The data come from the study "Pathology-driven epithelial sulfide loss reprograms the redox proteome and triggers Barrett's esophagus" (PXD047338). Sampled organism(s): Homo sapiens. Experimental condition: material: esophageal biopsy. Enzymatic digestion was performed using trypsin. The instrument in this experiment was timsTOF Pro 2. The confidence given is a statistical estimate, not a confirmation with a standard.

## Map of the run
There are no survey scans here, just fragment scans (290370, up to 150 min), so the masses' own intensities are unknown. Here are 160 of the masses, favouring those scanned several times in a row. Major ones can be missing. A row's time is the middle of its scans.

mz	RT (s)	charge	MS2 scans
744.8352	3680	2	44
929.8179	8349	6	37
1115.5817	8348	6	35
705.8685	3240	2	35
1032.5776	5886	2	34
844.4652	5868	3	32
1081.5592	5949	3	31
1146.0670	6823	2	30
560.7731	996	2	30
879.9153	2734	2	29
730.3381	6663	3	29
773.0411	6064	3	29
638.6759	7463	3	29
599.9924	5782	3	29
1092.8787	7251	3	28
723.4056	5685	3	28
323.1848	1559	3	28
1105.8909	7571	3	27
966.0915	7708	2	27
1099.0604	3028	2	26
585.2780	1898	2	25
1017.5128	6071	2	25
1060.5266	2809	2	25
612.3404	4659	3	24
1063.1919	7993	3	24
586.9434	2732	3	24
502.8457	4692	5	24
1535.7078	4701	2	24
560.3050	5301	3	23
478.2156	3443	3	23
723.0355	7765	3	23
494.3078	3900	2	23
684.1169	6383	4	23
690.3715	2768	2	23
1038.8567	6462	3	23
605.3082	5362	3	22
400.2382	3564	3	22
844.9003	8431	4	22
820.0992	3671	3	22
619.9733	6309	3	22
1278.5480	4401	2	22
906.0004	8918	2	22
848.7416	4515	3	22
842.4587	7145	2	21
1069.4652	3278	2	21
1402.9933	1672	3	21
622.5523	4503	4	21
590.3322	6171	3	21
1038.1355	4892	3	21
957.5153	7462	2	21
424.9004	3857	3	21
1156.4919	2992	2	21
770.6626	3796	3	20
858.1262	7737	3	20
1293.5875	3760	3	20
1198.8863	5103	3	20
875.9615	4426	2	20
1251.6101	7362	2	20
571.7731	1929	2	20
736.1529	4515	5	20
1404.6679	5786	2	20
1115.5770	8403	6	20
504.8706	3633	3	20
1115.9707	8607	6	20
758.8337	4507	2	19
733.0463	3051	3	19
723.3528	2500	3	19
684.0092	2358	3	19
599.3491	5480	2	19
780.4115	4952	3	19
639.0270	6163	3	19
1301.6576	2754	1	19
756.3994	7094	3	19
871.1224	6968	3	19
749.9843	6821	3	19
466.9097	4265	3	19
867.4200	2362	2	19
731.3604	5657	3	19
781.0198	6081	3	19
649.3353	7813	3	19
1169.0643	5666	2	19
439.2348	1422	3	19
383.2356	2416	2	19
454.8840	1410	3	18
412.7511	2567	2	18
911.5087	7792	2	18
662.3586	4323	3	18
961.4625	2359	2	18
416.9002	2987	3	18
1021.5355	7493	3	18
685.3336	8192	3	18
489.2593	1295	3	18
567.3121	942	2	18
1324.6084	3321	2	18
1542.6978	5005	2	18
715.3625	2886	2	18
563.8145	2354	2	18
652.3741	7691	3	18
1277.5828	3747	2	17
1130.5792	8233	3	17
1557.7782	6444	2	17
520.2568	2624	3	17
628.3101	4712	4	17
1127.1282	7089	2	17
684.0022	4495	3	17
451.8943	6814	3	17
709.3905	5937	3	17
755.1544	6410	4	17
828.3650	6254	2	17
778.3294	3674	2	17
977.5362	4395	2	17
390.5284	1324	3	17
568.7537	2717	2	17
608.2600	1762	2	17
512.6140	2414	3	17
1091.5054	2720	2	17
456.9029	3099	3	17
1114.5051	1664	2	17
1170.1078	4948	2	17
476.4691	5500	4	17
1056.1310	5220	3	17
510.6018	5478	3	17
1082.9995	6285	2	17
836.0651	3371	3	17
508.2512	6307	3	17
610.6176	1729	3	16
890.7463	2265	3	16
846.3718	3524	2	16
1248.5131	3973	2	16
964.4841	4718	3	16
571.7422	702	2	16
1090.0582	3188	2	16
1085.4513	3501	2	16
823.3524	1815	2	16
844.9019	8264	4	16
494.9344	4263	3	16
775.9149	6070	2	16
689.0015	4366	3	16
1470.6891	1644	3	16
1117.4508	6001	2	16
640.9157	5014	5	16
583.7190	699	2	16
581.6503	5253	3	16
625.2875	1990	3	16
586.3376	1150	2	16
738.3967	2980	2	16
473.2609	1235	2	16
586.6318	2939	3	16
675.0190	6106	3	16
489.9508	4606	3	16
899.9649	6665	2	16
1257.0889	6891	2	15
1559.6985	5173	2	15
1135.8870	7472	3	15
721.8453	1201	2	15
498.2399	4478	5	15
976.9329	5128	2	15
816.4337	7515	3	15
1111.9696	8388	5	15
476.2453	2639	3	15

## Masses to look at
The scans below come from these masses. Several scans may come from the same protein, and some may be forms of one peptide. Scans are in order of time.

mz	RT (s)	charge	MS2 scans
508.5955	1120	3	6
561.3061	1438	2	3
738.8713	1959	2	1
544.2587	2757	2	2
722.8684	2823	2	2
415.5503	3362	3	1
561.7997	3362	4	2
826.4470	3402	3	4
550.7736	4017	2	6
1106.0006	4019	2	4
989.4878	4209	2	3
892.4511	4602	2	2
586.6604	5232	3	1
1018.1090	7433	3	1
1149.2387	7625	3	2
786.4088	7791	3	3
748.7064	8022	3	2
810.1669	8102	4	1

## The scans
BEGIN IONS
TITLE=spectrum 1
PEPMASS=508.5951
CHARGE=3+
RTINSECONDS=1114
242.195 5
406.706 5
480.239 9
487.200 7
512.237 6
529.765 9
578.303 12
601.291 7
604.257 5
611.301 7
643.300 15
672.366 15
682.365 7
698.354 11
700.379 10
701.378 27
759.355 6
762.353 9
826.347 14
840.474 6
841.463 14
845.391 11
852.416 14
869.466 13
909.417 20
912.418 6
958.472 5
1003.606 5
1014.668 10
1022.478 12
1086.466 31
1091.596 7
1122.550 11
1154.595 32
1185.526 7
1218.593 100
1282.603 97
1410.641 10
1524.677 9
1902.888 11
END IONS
Interpretation: IKPVLM[Oxidation]M[Dioxidation]NKMDR (doubtful, 20%) / IKPVLM[Oxidation]MNKM[Dioxidation]DR (doubtful, 15%)
These differ only in where the modification sits.
Annotated peaks (first sequence): 487.200 y7(2+); 826.347 y6; 958.472 b8-NH3; 1086.466 y8; 1185.526 y9; 1218.593 y10-CH4SO; 1282.603 y10

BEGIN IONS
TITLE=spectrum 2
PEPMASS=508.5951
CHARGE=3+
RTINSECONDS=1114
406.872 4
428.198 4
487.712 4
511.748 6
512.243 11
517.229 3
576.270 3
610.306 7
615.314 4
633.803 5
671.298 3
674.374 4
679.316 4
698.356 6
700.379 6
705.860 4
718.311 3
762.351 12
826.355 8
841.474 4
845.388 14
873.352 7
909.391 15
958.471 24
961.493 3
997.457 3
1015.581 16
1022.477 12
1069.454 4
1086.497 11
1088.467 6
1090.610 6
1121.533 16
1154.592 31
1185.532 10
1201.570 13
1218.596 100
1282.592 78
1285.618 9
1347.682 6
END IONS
Interpretation: IKPVLM[Oxidation]M[Dioxidation]NKMDR (doubtful, 25%) / IKPVLMM[Dioxidation]NKM[Oxidation]DR (doubtful, 10%) / IKPVLM[Dioxidation]MNKM[Oxidation]DR (doubtful, 5%)
These differ only in where the modification sits.
Annotated peaks (first sequence): 705.860 y11(2+); 826.355 y6; 909.391 y7-CH4SO; 958.471 b8-NH3; 1022.477 y8-CH4SO; 1069.454 y8-NH3; 1185.532 y9; 1218.596 y10-CH4SO; 1282.592 y10

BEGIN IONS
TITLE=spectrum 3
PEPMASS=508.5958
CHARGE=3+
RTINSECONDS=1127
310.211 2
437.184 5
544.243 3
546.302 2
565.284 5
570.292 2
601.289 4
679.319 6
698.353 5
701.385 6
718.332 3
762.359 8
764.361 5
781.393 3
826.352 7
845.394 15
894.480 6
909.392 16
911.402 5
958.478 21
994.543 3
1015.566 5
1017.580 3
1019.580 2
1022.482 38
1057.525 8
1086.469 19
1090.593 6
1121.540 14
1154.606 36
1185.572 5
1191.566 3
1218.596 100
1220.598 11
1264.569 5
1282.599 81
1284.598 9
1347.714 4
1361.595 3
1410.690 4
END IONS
Interpretation: IKPVLMM[Dioxidation]NKM[Oxidation]DR (tentative, 55%) / IKPVLM[Dioxidation]MNKM[Oxidation]DR (doubtful, 35%)
These differ only in where the modification sits.
Annotated peaks (first sequence): 310.211 int(PVL); 437.184 y3; 565.284 y4; 679.319 y5; 718.332 int(PVLMM[Dioxidation]N); 909.392 y7-CH4SO; 1022.482 y8-CH4SO; 1086.469 y8; 1121.540 y9-CH4SO; 1218.596 y10-CH4SO; 1264.569 y10-H2O; 1282.599 y10; 1410.690 y11

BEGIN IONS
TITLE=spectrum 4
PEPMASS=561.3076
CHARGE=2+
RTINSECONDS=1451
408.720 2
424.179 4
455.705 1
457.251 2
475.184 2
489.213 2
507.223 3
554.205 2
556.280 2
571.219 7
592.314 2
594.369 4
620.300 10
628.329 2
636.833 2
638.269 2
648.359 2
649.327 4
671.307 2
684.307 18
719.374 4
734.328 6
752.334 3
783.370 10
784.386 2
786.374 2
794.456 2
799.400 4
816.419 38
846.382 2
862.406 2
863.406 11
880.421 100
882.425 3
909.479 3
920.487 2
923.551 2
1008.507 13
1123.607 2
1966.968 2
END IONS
Interpretation: IKPVLM[Oxidation]M[Dioxidation]NK (fairly confident, 90%)
Annotated peaks: 424.179 y3; 507.223 y4-CH4SO; 554.205 y4-NH3; 571.219 y4; 620.300 y5-CH4SO; 684.307 y5; 719.374 y6-CH4SO; 783.370 y6; 816.419 y7-CH4SO; 863.406 y7-NH3; 880.421 y7; 1008.507 y8

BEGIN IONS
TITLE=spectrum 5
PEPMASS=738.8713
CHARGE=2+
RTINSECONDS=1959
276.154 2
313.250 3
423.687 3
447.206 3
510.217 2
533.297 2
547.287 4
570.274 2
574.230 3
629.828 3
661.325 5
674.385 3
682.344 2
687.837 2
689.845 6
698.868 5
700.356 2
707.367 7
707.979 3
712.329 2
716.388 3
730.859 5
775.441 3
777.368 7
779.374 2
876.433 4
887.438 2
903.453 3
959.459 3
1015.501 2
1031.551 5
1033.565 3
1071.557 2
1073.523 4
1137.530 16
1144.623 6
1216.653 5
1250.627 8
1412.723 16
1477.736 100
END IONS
Interpretation: NM[Oxidation]AIQQELEKEK (fairly confident, 90%)
Annotated peaks: 276.154 y2; 533.297 y4; 1031.551 y8; 1144.623 y9

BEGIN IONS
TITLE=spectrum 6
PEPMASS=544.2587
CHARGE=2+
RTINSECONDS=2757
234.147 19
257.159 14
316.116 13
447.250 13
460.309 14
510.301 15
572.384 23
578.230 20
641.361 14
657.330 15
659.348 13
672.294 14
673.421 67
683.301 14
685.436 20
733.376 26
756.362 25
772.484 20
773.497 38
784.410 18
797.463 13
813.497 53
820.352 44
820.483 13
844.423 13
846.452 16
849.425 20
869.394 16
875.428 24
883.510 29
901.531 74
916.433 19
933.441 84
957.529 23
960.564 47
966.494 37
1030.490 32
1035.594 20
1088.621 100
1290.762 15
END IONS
Interpretation: GPLM[Dioxidation]M[Oxidation]YISK (fairly confident, 90%)
Annotated peaks: 234.147 y2; 510.301 y4; 578.230 b5; 657.330 y5; 756.362 y6-CH4SO; 820.352 y6; 916.433 y7-NH3; 933.441 y7; 966.494 y8-CH4SO; 1030.490 y8

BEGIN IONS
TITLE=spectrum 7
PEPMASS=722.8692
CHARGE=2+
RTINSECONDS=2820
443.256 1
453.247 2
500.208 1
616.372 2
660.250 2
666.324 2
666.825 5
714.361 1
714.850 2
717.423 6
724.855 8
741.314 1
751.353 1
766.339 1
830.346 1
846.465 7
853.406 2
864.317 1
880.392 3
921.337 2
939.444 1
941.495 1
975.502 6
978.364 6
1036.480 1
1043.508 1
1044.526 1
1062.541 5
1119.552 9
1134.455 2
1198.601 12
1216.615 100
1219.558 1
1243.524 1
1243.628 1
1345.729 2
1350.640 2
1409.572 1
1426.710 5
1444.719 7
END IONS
Interpretation: LDPGSEETQTLVR (confident, 99%)
Annotated peaks: 616.372 y5; 666.324 y12(2+); 714.361 prec-NH3(2+); 717.423 y6; 846.465 y7; 975.502 y8; 1044.526 y9-H2O; 1062.541 y9; 1119.552 y10; 1198.601 y11-H2O; 1216.615 y11; 1444.719 prec

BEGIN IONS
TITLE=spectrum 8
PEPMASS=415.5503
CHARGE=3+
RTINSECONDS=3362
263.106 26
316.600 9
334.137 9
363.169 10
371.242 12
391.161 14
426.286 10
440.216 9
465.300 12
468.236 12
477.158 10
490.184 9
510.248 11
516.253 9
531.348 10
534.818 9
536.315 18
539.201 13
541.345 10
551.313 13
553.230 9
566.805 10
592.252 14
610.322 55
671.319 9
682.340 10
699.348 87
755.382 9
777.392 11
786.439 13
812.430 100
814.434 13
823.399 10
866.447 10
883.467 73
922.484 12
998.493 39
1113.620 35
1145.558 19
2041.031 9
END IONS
Interpretation: VFDAIM[Dioxidation]NFKK (fairly confident, 90%)
Annotated peaks: 334.137 int(FDA); 391.161 int(IM[Dioxidation]N); 536.315 y4; 699.348 y5; 812.430 y6; 866.447 y7-NH3; 883.467 y7; 998.493 y8; 1145.558 y9

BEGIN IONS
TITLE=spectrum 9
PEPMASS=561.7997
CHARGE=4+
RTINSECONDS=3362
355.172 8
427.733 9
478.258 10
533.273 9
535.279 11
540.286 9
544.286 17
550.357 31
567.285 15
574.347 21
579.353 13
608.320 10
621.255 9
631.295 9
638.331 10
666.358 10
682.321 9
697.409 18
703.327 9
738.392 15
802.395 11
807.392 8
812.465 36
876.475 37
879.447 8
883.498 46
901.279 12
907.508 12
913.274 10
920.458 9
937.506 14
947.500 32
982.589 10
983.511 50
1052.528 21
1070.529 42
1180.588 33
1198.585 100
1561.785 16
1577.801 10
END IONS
Interpretation: KRGHVFEESQVAGT[Dehydrated]PM[Oxidation]FVVK (doubtful, 35%)
Annotated peaks: 427.733 b7(2+); 812.465 y8-CH4SO; 876.475 y8; 883.498 y9-CH4SO; 947.500 y9; 983.511 b8; 1052.528 b9-H2O; 1070.529 b9; 1180.588 b10-H2O; 1198.585 b10

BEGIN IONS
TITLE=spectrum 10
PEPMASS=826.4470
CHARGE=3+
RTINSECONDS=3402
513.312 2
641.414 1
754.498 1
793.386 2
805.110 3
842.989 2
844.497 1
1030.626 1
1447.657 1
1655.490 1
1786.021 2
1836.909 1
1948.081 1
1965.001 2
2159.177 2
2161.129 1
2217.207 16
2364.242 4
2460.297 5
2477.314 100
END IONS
Interpretation: IM[Oxidation]GPNYTPGKKEDLYLKPIQR (fairly confident, 90%)
Annotated peaks: 513.312 y4; 641.414 y5; 754.498 y6; 805.110 prec-CH4SO(3+); 842.989 y14(2+); 1030.626 y8; 1786.021 y15; 1836.909 b16; 1965.001 b17; 2217.207 y19; 2364.242 y20; 2477.314 prec

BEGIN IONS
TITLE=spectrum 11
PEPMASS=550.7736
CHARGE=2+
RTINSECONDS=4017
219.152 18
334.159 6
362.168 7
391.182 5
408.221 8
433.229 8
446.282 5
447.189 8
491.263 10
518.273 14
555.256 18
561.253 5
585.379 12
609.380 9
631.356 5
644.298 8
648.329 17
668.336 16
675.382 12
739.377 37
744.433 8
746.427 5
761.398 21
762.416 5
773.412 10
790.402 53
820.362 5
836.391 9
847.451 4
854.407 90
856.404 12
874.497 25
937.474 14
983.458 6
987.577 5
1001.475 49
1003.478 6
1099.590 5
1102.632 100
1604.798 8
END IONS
Relative to scan 8, the neutral mass is about 144.10 Da lighter. Shifted by that mass: scan 8's y5 to 555.256 (y4 here), y6 to 668.336 (y5 here), y7 to 739.377 (y6 here), y8 to 854.407 (y7 here), y9 to 1001.475 (y8 here).
Interpretation: VFDAIM[Oxidation]NFK (confident, 99%)
Annotated peaks: 362.168 b3; 408.221 y3; 447.189 int(DAIM[Oxidation]); 555.256 y4; 668.336 y5; 675.382 y6-CH4SO; 739.377 y6; 790.402 y7-CH4SO; 836.391 y7-H2O; 854.407 y7; 937.474 y8-CH4SO; 983.458 y8-H2O; 1001.475 y8

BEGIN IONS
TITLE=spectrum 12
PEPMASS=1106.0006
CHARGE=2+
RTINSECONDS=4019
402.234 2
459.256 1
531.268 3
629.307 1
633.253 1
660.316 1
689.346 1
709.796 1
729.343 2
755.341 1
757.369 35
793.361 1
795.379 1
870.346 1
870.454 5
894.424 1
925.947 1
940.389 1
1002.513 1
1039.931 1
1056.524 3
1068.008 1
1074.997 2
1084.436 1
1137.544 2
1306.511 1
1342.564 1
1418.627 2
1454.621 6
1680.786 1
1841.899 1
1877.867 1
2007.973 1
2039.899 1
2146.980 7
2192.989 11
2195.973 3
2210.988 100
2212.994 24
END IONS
Interpretation: NGMTLLM[Dioxidation]M[Oxidation]GSADALPEEPSAK (tentative, 60%) / NGM[Dioxidation]TLLMM[Oxidation]GSADALPEEPSAK (doubtful, 25%)
These differ only in where the modification sits.
Annotated peaks (first sequence): 402.234 y4; 531.268 y5; 660.316 y6; 757.369 y7; 793.361 b7; 870.454 y8; 940.389 b8; 1056.524 y10; 1084.436 b10; 1418.627 y14; 1454.621 b14; 2039.899 y19; 2210.988 prec

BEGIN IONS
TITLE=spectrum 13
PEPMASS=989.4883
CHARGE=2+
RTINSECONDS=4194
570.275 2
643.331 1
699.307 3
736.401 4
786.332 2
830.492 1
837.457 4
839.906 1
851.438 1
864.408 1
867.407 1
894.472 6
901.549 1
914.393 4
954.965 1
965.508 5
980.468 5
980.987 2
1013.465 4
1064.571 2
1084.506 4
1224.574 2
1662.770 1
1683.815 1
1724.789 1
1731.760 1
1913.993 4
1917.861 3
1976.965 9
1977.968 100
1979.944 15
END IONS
Interpretation: GHVFEESQVAGTPM[Oxidation]FVVK (fairly confident, 90%)
Annotated peaks: 570.275 b5; 699.307 b6; 736.401 y6; 786.332 b7; 837.457 y7; 894.472 y8; 914.393 b8; 965.508 y9; 980.468 prec-H2O(2+); 980.987 prec-NH3(2+); 1013.465 b9; 1064.571 y10; 1084.506 b10; 1224.574 b12-H2O; 1977.968 prec

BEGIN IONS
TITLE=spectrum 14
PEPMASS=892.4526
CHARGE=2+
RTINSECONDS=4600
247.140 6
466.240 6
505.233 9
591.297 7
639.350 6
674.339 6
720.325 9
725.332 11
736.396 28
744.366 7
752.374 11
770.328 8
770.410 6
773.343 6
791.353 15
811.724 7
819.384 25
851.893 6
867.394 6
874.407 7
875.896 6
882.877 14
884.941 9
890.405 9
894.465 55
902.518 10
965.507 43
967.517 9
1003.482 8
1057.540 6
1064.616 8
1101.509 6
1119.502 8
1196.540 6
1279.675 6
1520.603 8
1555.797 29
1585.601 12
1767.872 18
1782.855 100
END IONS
Relative to scan 13, the neutral mass is about 194.07 Da lighter. Shared peaks include scan 13's y6, y8 and y9. Shifted by that mass: scan 13's b6 to 505.233 (b4 here), b8 to 720.325 (b6 here), b9 to 819.384 (b7 here).
Interpretation: VFEESQVAGTPM[Oxidation]FVVK (fairly confident, 90%)
Annotated peaks: 247.140 b2; 505.233 b4; 639.350 y5; 720.325 b6; 736.396 y6; 819.384 b7; 890.405 b8; 894.465 y8; 965.507 y9; 1279.675 y12

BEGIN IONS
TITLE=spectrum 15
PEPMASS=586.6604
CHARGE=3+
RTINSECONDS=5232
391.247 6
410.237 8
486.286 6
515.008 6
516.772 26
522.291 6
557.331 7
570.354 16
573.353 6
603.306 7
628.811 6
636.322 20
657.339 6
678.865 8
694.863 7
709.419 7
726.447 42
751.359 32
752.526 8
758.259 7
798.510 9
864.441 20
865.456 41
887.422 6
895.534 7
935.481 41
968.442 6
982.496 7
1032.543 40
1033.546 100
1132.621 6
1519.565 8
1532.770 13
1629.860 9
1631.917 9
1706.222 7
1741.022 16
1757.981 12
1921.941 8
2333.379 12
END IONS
Interpretation: KGLKEGIPALDNFLDK (fairly confident, 90%)
Annotated peaks: 516.772 y9(2+); 522.291 y4; 657.339 y12-H2O(2+); 709.419 b7-NH3; 726.447 b7; 751.359 y6; 864.441 y7; 935.481 y8; 1032.543 y9; 1629.860 y15; 1757.981 prec

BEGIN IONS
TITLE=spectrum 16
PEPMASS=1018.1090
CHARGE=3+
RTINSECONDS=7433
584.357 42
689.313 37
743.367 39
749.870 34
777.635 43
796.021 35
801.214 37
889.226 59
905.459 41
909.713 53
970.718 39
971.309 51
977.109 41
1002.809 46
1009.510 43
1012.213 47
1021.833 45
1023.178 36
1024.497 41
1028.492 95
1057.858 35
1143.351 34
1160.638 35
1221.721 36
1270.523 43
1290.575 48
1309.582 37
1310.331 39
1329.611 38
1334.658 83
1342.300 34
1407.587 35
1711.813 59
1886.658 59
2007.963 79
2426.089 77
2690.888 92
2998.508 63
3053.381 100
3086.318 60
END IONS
Interpretation: LLASEIYDILQSSNM[Oxidation]ADGDSFNEM[Oxidation]NSR (tentative, 60%)
Annotated peaks: 905.459 b8

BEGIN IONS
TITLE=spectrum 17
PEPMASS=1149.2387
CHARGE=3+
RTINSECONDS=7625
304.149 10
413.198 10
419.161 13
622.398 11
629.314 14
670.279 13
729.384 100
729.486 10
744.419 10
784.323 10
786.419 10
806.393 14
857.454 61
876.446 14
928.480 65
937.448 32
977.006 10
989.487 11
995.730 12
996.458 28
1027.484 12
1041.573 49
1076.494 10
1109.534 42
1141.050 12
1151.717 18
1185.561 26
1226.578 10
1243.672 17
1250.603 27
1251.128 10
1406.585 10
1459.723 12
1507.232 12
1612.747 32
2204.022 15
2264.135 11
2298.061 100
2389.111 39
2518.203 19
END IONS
Interpretation: VLLPAQDQEDPEEFYVLSETTLAQPQSLER (fairly confident, 90%)
Annotated peaks: 622.398 b6; 729.384 y6; 857.454 y7; 928.480 y8; 1041.573 y9; 1109.534 b10; 1226.578 y21(2+); 1243.672 y11; 1459.723 y13; 2518.203 b22

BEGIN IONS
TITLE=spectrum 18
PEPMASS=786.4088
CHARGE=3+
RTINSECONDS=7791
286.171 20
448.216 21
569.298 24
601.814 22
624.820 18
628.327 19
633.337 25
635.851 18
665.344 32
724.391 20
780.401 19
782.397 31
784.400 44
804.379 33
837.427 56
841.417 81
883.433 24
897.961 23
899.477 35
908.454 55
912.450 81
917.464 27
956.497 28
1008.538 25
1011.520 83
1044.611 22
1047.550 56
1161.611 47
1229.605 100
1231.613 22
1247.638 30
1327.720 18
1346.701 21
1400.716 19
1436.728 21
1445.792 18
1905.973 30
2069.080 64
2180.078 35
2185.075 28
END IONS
Interpretation: unassigned

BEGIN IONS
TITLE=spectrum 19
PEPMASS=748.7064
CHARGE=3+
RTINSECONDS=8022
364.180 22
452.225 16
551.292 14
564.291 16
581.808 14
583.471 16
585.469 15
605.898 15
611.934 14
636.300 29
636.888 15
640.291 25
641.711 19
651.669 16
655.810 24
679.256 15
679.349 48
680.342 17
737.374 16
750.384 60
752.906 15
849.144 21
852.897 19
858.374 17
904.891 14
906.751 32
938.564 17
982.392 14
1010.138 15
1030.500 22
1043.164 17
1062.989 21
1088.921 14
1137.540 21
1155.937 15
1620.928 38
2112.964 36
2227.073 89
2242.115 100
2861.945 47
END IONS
Interpretation: ALLELQLEPEELYQTFQR, carrying an aluminium ion in place of three protons (+23.958 Da) at an undetermined site (tentative, 40%)
Annotated peaks: 551.292 y4; 564.291 b5; 655.810 y10(2+); 679.349 y5; 1030.500 y16(2+)

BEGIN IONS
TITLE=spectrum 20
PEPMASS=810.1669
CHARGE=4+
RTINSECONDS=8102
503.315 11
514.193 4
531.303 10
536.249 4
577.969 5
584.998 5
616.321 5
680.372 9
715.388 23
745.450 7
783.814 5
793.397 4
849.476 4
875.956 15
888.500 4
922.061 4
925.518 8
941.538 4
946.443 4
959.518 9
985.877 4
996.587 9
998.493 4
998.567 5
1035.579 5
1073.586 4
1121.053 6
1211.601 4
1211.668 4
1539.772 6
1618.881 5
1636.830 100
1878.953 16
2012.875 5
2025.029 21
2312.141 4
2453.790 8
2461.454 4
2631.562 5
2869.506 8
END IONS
Interpretation: RVFQPSPLASQFELPGDFFNLTAEEIKR as its M+1 isotope (fairly confident, 90%)
Annotated peaks: 531.303 b4; 715.388 b6; 925.518 b8; 941.538 y8-H2O; 1073.586 y9; 1121.053 y19(2+); 1211.668 b11; 1539.772 y13; 1636.830 y14; 1878.953 y16; 2312.141 y20

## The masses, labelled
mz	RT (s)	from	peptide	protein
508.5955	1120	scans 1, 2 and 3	IKPVLMM[Dioxidation]NKM[Oxidation]DR (site uncertain)	EEF2
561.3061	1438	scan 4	IKPVLM[Oxidation]M[Dioxidation]NK	EEF2
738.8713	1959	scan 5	NM[Oxidation]AIQQELEKEK	STAMBP
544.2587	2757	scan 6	GPLM[Dioxidation]M[Oxidation]YISK	EEF2
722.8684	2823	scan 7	LDPGSEETQTLVR	EEF1G
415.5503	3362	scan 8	VFDAIM[Dioxidation]NFKK	EEF2
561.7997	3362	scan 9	KRGHVFEESQVAGT[Dehydrated]PM[Oxidation]FVVK (only a guess)	EEF2, if the peptide is right
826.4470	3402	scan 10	IM[Oxidation]GPNYTPGKKEDLYLKPIQR	EEF2
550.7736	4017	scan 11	VFDAIM[Oxidation]NFK	EEF2
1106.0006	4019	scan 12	NGMTLLM[Dioxidation]M[Oxidation]GSADALPEEPSAK (site uncertain)	USP14
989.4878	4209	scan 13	GHVFEESQVAGTPM[Oxidation]FVVK	EEF2
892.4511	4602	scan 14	VFEESQVAGTPM[Oxidation]FVVK	EEF2
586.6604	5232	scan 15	KGLKEGIPALDNFLDK	EEF2
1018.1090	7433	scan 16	LLASEIYDILQSSNM[Oxidation]ADGDSFNEM[Oxidation]NSR (uncertain)	ARMC1, if the peptide is right
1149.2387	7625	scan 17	VLLPAQDQEDPEEFYVLSETTLAQPQSLER	UBXN6
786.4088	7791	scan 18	not assigned	-
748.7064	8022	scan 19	ALLELQLEPEELYQTFQR with an aluminium ion in place of three protons (+23.958 Da) (unlocalised) (only a guess)	EEF2, if the peptide is right
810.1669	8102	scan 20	RVFQPSPLASQFELPGDFFNLTAEEIKR as its M+1 isotope	UBXN6

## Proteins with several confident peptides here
- Scans 3, 4, 6, 8, 10, 11, 13, 14 and 15: 9 peptides of Elongation factor 2 (EEF2, P13639). These scans cover residues 151-162, 300-309, 392-400, 429-449, 768-785 and 842-857 of its 858 residues. Scans 1, 2, 9 and 19 may belong here too.
- Scans 17 and 20: 2 peptides of UBX domain-containing protein 6 (UBXN6, Q9BZV1). These scans cover residues 226-255 and 275-302 of its 441 residues.